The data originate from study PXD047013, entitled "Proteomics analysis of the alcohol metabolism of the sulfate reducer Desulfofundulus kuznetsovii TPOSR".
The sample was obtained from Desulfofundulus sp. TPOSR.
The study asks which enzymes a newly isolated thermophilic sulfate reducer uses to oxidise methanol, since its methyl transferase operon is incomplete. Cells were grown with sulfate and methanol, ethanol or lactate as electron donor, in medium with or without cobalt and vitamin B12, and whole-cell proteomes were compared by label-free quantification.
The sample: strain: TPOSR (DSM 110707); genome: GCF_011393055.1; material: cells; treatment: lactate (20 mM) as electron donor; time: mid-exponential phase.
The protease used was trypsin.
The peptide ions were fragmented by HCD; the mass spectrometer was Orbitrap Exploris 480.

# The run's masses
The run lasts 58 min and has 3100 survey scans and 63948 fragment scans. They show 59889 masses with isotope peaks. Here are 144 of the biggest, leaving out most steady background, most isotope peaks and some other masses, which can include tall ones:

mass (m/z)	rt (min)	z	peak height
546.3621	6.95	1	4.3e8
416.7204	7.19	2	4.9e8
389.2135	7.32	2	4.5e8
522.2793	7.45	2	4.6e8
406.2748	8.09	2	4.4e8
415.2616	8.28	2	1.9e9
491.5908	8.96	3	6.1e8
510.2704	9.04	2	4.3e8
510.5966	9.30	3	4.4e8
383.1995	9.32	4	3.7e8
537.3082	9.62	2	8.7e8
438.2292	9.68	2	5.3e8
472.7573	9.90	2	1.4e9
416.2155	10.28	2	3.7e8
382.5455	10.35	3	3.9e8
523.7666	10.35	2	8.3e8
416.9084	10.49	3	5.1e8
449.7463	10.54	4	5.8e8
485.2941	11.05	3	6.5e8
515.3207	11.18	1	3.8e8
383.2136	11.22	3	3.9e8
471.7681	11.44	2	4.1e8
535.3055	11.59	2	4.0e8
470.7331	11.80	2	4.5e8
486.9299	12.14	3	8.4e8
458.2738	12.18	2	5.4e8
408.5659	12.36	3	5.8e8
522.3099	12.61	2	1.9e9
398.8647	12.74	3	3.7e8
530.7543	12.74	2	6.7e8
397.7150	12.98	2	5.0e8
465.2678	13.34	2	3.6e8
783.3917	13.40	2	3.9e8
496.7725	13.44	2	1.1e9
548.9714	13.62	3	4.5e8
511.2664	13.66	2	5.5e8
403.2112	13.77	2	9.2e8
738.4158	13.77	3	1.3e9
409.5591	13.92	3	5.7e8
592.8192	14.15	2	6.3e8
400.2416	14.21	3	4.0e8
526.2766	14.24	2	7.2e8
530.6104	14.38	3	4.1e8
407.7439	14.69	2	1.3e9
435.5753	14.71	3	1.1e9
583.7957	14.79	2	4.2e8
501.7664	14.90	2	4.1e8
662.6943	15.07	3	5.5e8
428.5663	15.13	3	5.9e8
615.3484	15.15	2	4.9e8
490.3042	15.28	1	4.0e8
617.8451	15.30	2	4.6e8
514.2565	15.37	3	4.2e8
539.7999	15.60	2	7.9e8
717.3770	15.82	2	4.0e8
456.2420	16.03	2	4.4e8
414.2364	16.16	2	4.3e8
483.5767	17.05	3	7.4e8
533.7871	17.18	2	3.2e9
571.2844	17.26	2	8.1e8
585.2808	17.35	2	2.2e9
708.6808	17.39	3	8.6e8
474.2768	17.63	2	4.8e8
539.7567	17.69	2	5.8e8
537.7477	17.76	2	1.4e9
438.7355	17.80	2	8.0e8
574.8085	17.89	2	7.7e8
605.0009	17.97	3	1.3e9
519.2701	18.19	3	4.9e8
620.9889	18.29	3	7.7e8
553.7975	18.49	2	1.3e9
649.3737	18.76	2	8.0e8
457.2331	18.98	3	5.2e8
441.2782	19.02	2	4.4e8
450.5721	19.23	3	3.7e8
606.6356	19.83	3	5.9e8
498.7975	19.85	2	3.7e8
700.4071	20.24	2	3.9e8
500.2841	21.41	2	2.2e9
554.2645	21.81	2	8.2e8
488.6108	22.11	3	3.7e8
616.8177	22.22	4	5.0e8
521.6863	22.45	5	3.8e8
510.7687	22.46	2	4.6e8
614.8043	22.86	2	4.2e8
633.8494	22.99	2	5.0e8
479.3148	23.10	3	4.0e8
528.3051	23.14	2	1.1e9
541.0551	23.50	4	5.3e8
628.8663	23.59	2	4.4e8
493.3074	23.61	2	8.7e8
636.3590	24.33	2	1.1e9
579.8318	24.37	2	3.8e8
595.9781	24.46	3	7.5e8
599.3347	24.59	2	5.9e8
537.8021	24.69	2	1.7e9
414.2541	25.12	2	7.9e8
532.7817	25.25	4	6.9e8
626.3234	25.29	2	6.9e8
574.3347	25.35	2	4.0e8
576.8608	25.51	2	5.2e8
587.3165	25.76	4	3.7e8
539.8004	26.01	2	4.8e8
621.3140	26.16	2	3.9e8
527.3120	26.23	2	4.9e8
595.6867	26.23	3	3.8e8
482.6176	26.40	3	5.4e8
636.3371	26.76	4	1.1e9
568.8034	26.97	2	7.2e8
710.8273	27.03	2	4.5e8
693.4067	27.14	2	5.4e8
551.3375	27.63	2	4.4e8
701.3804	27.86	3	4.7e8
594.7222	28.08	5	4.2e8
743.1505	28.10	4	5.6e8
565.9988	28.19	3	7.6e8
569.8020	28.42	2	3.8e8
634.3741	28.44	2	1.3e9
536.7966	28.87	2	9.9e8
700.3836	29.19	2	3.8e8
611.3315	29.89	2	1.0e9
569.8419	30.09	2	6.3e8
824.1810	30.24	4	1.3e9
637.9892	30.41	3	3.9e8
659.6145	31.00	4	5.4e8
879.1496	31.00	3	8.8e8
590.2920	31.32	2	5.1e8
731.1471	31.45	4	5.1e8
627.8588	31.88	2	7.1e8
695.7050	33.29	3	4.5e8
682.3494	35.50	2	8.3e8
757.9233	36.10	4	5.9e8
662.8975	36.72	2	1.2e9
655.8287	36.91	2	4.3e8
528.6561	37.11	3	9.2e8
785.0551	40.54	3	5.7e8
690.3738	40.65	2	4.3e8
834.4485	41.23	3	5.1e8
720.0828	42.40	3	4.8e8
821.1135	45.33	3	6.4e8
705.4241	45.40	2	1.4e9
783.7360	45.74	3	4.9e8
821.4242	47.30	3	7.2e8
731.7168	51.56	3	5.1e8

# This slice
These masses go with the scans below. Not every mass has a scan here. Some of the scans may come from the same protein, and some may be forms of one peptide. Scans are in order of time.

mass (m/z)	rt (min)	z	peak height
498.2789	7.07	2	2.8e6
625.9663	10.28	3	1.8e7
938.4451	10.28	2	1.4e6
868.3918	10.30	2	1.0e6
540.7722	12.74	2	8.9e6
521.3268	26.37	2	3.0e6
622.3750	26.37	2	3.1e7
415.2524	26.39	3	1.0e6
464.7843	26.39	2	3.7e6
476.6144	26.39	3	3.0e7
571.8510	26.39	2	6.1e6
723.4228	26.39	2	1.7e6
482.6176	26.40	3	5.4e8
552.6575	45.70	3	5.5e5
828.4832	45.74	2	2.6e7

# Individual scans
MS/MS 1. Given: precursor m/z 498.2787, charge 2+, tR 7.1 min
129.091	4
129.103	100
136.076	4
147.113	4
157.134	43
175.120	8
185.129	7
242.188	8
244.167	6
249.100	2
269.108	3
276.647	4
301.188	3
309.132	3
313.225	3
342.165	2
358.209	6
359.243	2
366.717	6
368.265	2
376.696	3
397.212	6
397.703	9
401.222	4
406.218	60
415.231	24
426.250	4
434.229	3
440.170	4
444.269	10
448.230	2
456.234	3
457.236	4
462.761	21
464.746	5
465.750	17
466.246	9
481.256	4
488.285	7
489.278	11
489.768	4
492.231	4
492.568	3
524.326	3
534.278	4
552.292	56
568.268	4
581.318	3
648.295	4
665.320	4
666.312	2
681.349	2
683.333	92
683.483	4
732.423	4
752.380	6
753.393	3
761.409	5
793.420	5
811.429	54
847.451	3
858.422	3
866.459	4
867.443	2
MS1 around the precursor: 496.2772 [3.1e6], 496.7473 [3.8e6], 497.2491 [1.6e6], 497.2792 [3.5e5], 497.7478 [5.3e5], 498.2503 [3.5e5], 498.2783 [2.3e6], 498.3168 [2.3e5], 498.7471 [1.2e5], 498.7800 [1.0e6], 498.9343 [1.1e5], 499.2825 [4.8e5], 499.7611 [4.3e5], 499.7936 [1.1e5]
Likeliest peptide: ALKMHGGGPK, 99%
Matched peaks: 129.10 [y(1)-H2O], 683.33 [y(7)], 406.22 [y(8)++], 552.29 [y(6)], 811.43 [y(8)], 157.13 [a(2)], 415.23 [y(5)], 462.76 [y(9)++], 489.28 [parent-H2O++], 444.27 [b(4)], 397.70 [y(8)-NH3++], 242.19 [int(LK)], 185.13 [b(2)], 358.21 [y(4)], 244.17 [y(2)], 752.38 [b(8)], 489.77 [parent-NH3++], 147.11 [y(1)], 276.65 [y(6)++], 426.25 [b(4)-H2O], 581.32 [b(5)], 301.19 [y(3)], 269.11 [int(MH)], 309.13 [int(HGGG)], 313.23 [b(3)], 376.70 [b(8)++], 666.31 [y(7)-NH3], 342.17 [y(7)++]

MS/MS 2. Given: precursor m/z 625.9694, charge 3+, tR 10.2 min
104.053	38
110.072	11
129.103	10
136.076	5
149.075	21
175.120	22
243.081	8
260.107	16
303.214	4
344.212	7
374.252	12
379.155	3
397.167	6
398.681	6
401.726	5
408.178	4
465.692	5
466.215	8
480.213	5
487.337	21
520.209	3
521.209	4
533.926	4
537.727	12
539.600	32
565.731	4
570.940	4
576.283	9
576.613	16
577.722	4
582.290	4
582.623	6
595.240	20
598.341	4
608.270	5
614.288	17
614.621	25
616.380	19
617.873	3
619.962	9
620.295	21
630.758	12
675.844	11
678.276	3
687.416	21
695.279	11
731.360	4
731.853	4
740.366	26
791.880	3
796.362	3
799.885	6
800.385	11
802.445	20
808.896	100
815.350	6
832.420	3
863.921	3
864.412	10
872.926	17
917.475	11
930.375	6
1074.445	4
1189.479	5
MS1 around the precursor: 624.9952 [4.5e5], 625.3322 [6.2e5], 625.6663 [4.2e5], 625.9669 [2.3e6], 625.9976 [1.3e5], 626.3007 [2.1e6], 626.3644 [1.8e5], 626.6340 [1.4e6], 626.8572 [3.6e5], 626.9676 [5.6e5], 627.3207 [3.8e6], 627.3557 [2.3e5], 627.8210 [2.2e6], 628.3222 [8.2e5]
Likeliest peptide: MQHERNYDDAELAKR, 99%
Matched peaks: 808.90 [y(13)++], 104.05 [immonium M], 539.60 [y(13)+++], 740.37 [y(12)++], 175.12 [y(1)], 620.30 [parent-NH3+++], 687.42 [y(6)], 487.34 [y(4)], 802.45 [y(7)], 595.24 [b(9)++], 616.38 [y(5)], 872.93 [y(14)++], 260.11 [b(2)], 537.73 [b(8)++], 374.25 [y(3)], 630.76 [b(10)++], 800.39 [y(13)-NH3++], 675.84 [y(11)++], 110.07 [immonium H], 695.28 [b(11)++], 917.48 [y(8)], 864.41 [y(14)-NH3++], 619.96 [parent-H2O+++], 243.08 [b(2)-NH3], 344.21 [y(6)++], 397.17 [b(3)], 398.68 [b(6)++], 799.89 [y(13)-H2O++], 582.62 [y(14)+++ isotope], 136.08 [immonium Y], 401.73 [y(7)++], 480.21 [b(7)++], 1189.48 [b(9)], 582.29 [y(14)+++], 731.85 [y(12)-NH3++], 303.21 [y(2)], 1074.45 [b(8)], 731.36 [y(12)-H2O++], 863.92 [y(14)-H2O++], 796.36 [b(6)], 379.16 [b(3)-H2O]

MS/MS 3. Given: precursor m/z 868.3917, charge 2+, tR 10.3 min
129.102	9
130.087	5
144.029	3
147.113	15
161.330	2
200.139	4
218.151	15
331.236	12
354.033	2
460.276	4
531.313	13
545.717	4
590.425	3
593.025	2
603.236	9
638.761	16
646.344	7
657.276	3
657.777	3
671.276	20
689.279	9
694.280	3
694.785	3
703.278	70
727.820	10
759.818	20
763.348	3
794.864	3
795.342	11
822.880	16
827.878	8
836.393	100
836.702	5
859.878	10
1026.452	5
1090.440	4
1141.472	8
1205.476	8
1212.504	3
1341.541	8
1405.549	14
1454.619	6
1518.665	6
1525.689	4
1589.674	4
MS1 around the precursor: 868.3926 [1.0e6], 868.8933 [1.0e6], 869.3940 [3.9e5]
Likeliest peptide: M[Oxidation]QHERNYDDAELAK, 99%
Matched peaks: 836.39 [parent-CH4SO++], 703.28 [b(11)++], 759.82 [b(12)++], 638.76 [b(10)++], 147.11 [y(1)], 218.15 [y(2)], 1405.55 [b(11)], 531.31 [y(5)], 331.24 [y(3)], 795.34 [b(13)++], 859.88 [parent-NH3++], 603.24 [b(9)++], 129.10 [y(1)-H2O], 1141.47 [b(9)-CH4SO], 1341.54 [b(11)-CH4SO], 1205.48 [b(9)], 646.34 [y(6)], 130.09 [y(1)-NH3], 200.14 [y(2)-H2O], 1589.67 [b(13)], 545.72 [b(8)++], 460.28 [y(4)], 1090.44 [b(8)], 794.86 [y(13)++], 694.79 [b(11)-H2O++ isotope], 1212.50 [b(10)-CH4SO], 694.28 [b(11)-H2O++]

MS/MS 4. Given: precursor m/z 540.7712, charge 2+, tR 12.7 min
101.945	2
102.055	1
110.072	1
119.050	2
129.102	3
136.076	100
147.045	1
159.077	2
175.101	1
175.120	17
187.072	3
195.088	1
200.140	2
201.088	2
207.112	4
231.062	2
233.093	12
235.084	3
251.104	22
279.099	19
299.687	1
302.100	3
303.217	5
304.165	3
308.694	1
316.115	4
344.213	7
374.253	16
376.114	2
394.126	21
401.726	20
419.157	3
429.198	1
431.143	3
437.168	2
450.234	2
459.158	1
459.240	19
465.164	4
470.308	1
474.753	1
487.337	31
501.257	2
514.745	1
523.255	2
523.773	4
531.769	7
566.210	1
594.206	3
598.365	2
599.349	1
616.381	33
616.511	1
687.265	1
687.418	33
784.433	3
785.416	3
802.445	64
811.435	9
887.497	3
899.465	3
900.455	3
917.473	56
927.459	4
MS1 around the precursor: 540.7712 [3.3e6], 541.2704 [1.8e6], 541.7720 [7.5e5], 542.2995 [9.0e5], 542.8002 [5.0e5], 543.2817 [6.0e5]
Compared with scan 2, this peptide measures about 795.36 Da lighter. Recurring here: that scan's y(3), y(4), y(5), y(6), y(6)++, y(7), y(7)++ and y(8). Shifted by that mass: that scan's b(9) to 394.13 (b(3) here).
Likeliest peptide: YDDAELAKR, 99%
Matched peaks: 136.08 [immonium Y], 802.45 [y(7)], 917.47 [y(8)], 616.38 [y(5)], 687.42 [y(6)], 487.34 [y(4)], 251.10 [a(2)], 394.13 [b(3)], 401.73 [y(7)++], 459.24 [y(8)++], 279.10 [b(2)], 175.12 [y(1)], 374.25 [y(3)], 344.21 [y(6)++], 531.77 [parent-H2O++], 303.22 [y(2)], 316.12 [int(DAE)], 465.16 [b(4)], 899.47 [y(8)-H2O], 302.10 [int(DDA)], 431.14 [int(DDAE)], 900.46 [y(8)-NH3], 187.07 [int(DA)], 785.42 [y(7)-NH3], 594.21 [b(5)], 784.43 [y(7)-H2O], 598.37 [y(5)-H2O], 437.17 [a(4)], 159.08 [int(DA-CO)], 200.14 [int(AK)], 231.06 [int(DD)], 376.11 [b(3)-H2O], 450.23 [y(8)-H2O++], 201.09 [int(AE)], 429.20 [int(DAEL)], 308.69 [y(5)++], 299.69 [y(5)-H2O++], 599.35 [y(5)-NH3], 470.31 [y(4)-NH3], 566.21 [a(5)], 102.06 [immonium E]

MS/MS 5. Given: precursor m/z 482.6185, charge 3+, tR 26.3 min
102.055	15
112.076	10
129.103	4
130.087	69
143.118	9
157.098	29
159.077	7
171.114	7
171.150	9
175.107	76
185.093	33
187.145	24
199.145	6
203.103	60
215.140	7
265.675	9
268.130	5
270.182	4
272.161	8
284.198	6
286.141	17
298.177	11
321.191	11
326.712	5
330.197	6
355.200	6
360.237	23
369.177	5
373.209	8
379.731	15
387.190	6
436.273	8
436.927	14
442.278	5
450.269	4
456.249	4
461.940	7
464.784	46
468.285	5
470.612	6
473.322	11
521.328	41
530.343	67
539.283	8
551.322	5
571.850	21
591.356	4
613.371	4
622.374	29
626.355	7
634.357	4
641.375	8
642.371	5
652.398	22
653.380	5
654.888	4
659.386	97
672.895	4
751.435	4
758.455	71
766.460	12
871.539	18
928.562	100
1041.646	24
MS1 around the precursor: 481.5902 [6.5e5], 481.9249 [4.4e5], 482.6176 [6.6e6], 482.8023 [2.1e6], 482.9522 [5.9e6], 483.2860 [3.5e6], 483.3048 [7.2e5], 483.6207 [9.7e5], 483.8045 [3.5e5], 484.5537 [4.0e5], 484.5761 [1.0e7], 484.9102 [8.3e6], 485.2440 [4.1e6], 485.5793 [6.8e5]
Likeliest peptide: TTTTIGLVEGLGKR, 99%
Matched peaks: 928.56 [y(9)], 659.39 [y(6)], 175.11 [a(2)], 758.46 [y(7)], 530.34 [y(5)], 203.10 [b(2)], 464.78 [y(9)++], 521.33 [y(10)++], 185.09 [b(2)-H2O], 622.37 [y(12)++], 187.15 [int(TI-CO)], 1041.65 [y(10)], 360.24 [y(3)], 571.85 [y(11)++], 871.54 [y(8)], 286.14 [b(3)-H2O], 379.73 [y(7)++], 102.06 [immonium E], 321.19 [y(6)-H2O++], 473.32 [y(4)], 143.12 [int(IG-CO)], 265.68 [y(5)++], 373.21 [int(TTIG)], 436.27 [y(8)++], 641.38 [y(6)-H2O], 272.16 [int(TIG)], 215.14 [int(TI)], 171.11 [int(IG)], 330.20 [y(6)++], 284.20 [int(IGL)], 387.19 [b(4)-H2O], 270.18 [int(GLV)], 672.90 [y(13)++], 613.37 [y(12)-H2O++]

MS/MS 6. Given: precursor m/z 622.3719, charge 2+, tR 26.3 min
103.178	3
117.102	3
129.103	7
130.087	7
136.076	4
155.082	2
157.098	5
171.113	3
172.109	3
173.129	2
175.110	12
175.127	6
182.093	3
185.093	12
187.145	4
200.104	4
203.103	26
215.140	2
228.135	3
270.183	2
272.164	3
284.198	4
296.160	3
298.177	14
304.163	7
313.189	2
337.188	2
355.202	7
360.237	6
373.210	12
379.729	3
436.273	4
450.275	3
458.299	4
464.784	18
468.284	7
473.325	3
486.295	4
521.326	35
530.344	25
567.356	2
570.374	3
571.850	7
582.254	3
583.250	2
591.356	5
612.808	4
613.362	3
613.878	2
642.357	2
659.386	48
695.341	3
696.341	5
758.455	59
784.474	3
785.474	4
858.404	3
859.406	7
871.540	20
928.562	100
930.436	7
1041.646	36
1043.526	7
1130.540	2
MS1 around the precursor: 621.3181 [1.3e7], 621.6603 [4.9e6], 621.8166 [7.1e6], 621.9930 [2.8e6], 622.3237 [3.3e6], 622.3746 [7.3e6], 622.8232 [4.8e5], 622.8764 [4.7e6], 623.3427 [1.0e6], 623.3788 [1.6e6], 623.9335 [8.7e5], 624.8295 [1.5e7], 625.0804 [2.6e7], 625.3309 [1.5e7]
Against scan 5, this peptide measures about 202.10 Da lighter. Recurring here: scan 5's y(7)++, y(8), y(8)++, y(9), y(9)++, y(10), y(10)++ and y(11)++.
Likeliest peptide: TTIGLVEGLGKR, 99%
Matched peaks: 928.56 [y(9)], 758.46 [y(7)], 659.39 [y(6)], 1041.65 [y(10)], 521.33 [y(10)++], 203.10 [b(2)], 530.34 [y(5)], 871.54 [y(8)], 464.78 [y(9)++], 298.18 [b(3)-H2O], 373.21 [b(4)], 185.09 [b(2)-H2O], 175.11 [a(2)], 355.20 [b(4)-H2O], 468.28 [b(5)-H2O], 571.85 [y(11)++], 360.24 [y(3)], 284.20 [int(IGL)], 458.30 [a(5)], 486.30 [b(5)], 436.27 [y(8)++], 187.15 [int(TI-CO)], 379.73 [y(7)++], 228.14 [int(GLG)], 171.11 [int(IG)], 272.16 [int(TIG)], 473.33 [y(4)], 270.18 [int(GLV)], 215.14 [int(TI)], 567.36 [b(6)-H2O], 642.36 [y(6)-NH3]

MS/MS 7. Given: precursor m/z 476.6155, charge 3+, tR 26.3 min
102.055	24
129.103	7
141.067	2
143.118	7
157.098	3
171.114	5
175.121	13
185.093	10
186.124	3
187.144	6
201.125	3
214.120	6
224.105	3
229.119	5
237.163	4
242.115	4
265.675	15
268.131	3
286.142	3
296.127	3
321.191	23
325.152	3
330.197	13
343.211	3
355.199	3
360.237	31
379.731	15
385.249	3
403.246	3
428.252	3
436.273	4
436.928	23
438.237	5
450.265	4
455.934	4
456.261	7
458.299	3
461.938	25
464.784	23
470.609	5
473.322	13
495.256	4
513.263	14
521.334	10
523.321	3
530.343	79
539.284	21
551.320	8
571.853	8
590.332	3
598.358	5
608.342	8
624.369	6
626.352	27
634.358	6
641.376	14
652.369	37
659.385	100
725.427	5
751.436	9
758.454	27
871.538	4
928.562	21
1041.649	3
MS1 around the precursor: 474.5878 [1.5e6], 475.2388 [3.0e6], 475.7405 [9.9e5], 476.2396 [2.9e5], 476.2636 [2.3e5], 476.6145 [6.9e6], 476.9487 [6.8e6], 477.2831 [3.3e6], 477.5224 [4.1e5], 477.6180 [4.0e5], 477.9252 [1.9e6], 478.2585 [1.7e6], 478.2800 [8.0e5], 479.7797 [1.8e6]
Relative to scan 5, the neutral mass is about 18.01 Da lighter. Shared peaks include that scan's y(7), y(7)++, y(8), y(8)++, y(9), y(9)++, y(10) and y(11)++. Shifted by that mass: scan 5's b(2) to 185.09.
Likeliest peptide: TT[Dehydrated]TTIGLVEGLGKR, 50%; or T[Dehydrated]TTTIGLVEGLGKR, 25%; or TTT[Dehydrated]TIGLVEGLGKR, 15%
Matched peaks (first sequence): 659.39 [y(6)], 530.34 [y(5)], 652.37 [b(7)-H2O], 360.24 [y(3)], 758.45 [y(7)], 102.06 [immonium E], 321.19 [y(6)-H2O++], 464.78 [y(9)++], 539.28 [b(6)-H2O], 928.56 [y(9)], 265.68 [y(5)++], 379.73 [y(7)++], 641.38 [y(6)-H2O], 175.12 [y(1)], 330.20 [y(6)++], 473.32 [y(4)], 185.09 [b(2)], 751.44 [b(8)-H2O], 571.85 [y(11)++], 143.12 [int(IG-CO)], 470.61 [parent-H2O+++], 229.12 [int(VE)], 171.11 [int(IG)], 237.16 [y(4)++], 436.27 [y(8)++], 871.54 [y(8)], 286.14 [b(3)], 1041.65 [y(10)], 268.13 [b(3)-H2O], 186.12 [int(GK)], 201.13 [int(VE-CO)], 385.25 [int(TIGL)], 157.10 [a(2)], 343.21 [y(3)-NH3]

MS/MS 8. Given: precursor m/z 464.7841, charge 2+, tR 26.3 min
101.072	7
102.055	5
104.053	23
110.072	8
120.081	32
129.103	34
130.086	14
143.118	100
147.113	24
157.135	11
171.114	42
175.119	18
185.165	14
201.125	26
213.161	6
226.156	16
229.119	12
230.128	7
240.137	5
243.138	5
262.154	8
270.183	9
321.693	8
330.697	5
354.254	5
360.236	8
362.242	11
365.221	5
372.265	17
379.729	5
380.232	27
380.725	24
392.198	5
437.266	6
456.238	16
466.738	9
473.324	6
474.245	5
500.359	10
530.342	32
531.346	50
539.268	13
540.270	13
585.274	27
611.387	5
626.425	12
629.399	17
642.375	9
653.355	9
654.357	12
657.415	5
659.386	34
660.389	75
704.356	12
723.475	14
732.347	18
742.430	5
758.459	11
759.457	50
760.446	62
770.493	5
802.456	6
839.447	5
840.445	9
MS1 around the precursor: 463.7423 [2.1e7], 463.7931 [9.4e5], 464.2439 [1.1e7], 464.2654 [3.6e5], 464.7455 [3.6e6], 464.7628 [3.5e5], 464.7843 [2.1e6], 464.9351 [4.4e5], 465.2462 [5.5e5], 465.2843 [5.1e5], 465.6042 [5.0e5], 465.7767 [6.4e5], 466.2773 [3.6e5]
Against scan 6, this peptide measures about 315.18 Da lighter. The two peak together, so the shorter may have broken off the longer in the ion source. Shared peaks include scan 6's y(3), y(4), y(5), y(6), y(7) and y(7)++. Shifted by that mass: scan 6's b(5) to 171.11 (b(2) here).
Likeliest peptide: GLVEGLGKR, 99%
Matched peaks: 143.12 [a(2)], 171.11 [b(2)], 659.39 [y(6)], 530.34 [y(5)], 175.12 [y(1)], 456.24 [b(5)], 758.46 [y(7)], 270.18 [b(3)], 360.24 [y(3)], 473.32 [y(4)], 379.73 [y(7)++], 102.06 [immonium E]

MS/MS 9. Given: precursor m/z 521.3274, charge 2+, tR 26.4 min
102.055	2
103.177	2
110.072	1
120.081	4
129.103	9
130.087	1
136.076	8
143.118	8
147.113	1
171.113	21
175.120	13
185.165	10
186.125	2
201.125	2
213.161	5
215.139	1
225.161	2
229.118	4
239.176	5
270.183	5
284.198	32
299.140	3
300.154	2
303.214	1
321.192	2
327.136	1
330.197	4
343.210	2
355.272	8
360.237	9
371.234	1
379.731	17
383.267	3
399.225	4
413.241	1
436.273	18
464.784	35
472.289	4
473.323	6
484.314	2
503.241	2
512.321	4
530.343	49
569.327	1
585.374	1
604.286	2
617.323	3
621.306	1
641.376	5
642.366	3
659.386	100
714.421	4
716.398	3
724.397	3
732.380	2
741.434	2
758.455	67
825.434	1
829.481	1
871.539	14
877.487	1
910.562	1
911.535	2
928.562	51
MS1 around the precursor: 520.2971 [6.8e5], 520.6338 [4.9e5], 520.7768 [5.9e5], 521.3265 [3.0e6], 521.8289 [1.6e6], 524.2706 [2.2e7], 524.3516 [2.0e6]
Compared with scan 8, the neutral mass is about 113.09 Da heavier. The two peak together, so the shorter may have broken off the longer in the ion source. The peaks in common include that scan's y(1), y(3), y(4), y(5), y(6), y(7) and y(7)++. Moved by the same mass: that scan's b(2) to 284.20 (b(3) here), b(3) to 383.27 (b(4) here), b(5) to 569.33 (b(6) here).
Likeliest peptide: IGLVEGLGKR, 99%
Matched peaks: 659.39 [y(6)], 758.46 [y(7)], 928.56 [y(9)], 530.34 [y(5)], 464.78 [y(9)++], 284.20 [b(3)], 171.11 [b(2)], 436.27 [y(8)++], 379.73 [y(7)++], 871.54 [y(8)], 175.12 [y(1)], 185.17 [int(LV-CO)], 360.24 [y(3)], 355.27 [a(4)], 143.12 [a(2)], 473.32 [y(4)], 270.18 [int(GLV)], 641.38 [y(6)-H2O], 213.16 [int(LV)], 399.23 [int(GLVE)], 512.32 [parent-H2O++], 229.12 [int(VE)], 330.20 [y(6)++], 383.27 [b(4)], 642.37 [y(6)-NH3], 741.43 [y(7)-NH3], 186.13 [int(GK)], 321.19 [y(6)-H2O++], 343.21 [y(3)-NH3], 911.54 [y(9)-NH3], 201.13 [int(VE-CO)], 102.06 [immonium E], 569.33 [b(6)], 303.21 [y(2)]

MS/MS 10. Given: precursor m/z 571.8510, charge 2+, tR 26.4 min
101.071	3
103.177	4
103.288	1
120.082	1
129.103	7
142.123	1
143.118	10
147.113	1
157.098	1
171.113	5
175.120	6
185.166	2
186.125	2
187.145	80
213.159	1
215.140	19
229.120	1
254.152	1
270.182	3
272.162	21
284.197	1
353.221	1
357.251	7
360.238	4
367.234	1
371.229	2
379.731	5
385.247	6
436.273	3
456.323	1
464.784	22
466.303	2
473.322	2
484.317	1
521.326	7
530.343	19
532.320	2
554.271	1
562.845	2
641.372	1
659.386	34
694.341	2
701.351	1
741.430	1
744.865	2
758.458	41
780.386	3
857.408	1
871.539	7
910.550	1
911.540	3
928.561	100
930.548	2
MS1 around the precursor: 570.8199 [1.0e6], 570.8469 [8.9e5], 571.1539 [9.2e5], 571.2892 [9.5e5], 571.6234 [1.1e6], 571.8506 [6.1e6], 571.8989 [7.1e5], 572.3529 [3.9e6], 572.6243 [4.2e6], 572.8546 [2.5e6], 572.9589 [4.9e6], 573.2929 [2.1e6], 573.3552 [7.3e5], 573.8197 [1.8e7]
Against scan 6, the neutral mass is about 101.04 Da lighter. The two peak together, so the shorter may have broken off the longer in the ion source. Shared peaks include scan 6's y(6), y(7), y(7)++, y(8), y(8)++, y(9), y(9)++ and y(10)++. Shifted by that mass: that scan's b(4) to 272.16 (b(3) here), b(5) to 385.25 (b(4) here).
Likeliest peptide: TIGLVEGLGKR, 99%
Matched peaks: 928.56 [y(9)], 187.15 [a(2)], 758.46 [y(7)], 659.39 [y(6)], 464.78 [y(9)++], 272.16 [b(3)], 215.14 [b(2)], 530.34 [y(5)], 143.12 [int(IG-CO)], 871.54 [y(8)], 521.33 [y(10)++], 357.25 [a(4)], 175.12 [y(1)], 385.25 [b(4)], 171.11 [int(IG)], 379.73 [y(7)++], 360.24 [y(3)], 911.54 [y(9)-NH3], 436.27 [y(8)++], 270.18 [int(GLV)], 185.17 [int(LV-CO)], 562.85 [parent-H2O++], 473.32 [y(4)], 186.13 [int(GK)], 466.30 [b(5)-H2O], 484.32 [b(5)], 456.32 [a(5)], 367.23 [b(4)-H2O], 641.37 [y(6)-H2O], 284.20 [int(IGL)], 910.55 [y(9)-H2O], 213.16 [int(LV)], 254.15 [b(3)-H2O], 229.12 [int(VE)], 741.43 [y(7)-NH3]

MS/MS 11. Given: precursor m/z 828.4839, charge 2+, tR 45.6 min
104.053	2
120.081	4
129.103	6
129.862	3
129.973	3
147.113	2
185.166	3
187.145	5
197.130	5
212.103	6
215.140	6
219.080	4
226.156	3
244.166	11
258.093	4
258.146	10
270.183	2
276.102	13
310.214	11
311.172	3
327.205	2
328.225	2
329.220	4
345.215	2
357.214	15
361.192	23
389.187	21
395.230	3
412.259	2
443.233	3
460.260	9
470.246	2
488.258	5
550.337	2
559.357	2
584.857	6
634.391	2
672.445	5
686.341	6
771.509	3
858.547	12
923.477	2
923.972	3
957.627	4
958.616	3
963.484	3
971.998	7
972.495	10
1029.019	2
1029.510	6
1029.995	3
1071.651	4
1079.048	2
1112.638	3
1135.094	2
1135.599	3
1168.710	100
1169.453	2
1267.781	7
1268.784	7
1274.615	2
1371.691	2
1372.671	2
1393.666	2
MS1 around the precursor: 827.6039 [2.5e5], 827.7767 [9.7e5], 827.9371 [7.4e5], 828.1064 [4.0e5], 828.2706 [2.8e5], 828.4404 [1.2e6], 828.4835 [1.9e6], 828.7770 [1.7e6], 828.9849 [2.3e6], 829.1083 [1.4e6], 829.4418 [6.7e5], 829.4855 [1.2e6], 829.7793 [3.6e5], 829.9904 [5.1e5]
Likeliest peptide: MSGLVPNVSVIVATIR, 99%
Matched peaks: 1168.71 [y(11)], 361.19 [a(4)], 389.19 [b(4)], 357.21 [int(SGLV)], 276.10 [b(3)], 858.55 [y(8)], 310.21 [int(LVP)], 258.15 [int(SGL)], 460.26 [a(5)], 1268.78 [y(12) isotope], 1267.78 [y(12)], 584.86 [y(11)++], 212.10 [int(PN)], 215.14 [int(TI)], 488.26 [b(5)], 187.15 [int(TI-CO)], 672.45 [y(6)], 197.13 [int(VP)], 219.08 [b(2)], 258.09 [b(3)-H2O], 1071.65 [y(10)], 957.63 [y(9)], 311.17 [int(VPN)], 771.51 [y(7)], 559.36 [y(5)], 270.18 [int(GLV)], 104.05 [immonium M], 634.39 [y(12)++], 470.25 [b(5)-H2O]

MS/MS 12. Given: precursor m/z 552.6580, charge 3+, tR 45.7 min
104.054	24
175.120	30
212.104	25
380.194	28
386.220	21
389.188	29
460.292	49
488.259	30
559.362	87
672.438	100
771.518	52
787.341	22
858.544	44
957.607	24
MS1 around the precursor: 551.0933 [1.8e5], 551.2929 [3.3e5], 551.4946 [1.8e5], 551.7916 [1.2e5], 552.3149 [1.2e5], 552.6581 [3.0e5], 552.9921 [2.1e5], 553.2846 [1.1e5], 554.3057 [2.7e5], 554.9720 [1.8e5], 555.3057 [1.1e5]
The same neutral mass as scan 11, at another charge and at about the same time. Shared peaks include that scan's b(4), b(5), y(5), y(6), y(7), y(8) and y(9).
Likeliest peptide: MSGLVPNVSVIVATIR, 99%
Matched peaks: 672.44 [y(6)], 559.36 [y(5)], 771.52 [y(7)], 460.29 [y(4)], 858.54 [y(8)], 488.26 [b(5)], 175.12 [y(1)], 389.19 [b(4)], 212.10 [int(PN)], 104.05 [immonium M], 957.61 [y(9)]

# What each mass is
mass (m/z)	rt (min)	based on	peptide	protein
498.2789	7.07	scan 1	ALKMHGGGPK	fhs
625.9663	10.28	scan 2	MQHERNYDDAELAKR	fhs
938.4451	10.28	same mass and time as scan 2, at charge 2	MQHERNYDDAELAKR	fhs
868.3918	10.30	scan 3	M[Oxidation]QHERNYDDAELAK	fhs
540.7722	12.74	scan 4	YDDAELAKR	fhs
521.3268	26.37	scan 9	IGLVEGLGKR	fhs
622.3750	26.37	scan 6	TTIGLVEGLGKR	fhs
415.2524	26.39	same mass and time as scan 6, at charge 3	TTIGLVEGLGKR	fhs
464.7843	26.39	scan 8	GLVEGLGKR	fhs
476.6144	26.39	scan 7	TT[Dehydrated]TTIGLVEGLGKR (site uncertain)	fhs
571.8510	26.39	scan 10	TIGLVEGLGKR	fhs
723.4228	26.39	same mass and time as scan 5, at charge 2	TTTTIGLVEGLGKR	fhs
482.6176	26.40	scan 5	TTTTIGLVEGLGKR	fhs
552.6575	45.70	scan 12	MSGLVPNVSVIVATIR	fhs
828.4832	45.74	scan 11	MSGLVPNVSVIVATIR	fhs

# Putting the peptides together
- Scans 1, 2, 3, 4, 5, 6, 7, 8, 9, 10, 11 and 12: 10 peptides of Formate--tetrahydrofolate ligase (fhs, A0A1M6DXT7, Desulfofundulus thermosubterraneus). These scans cover residues 80-93, 156-170 and 338-363 of its 586 residues.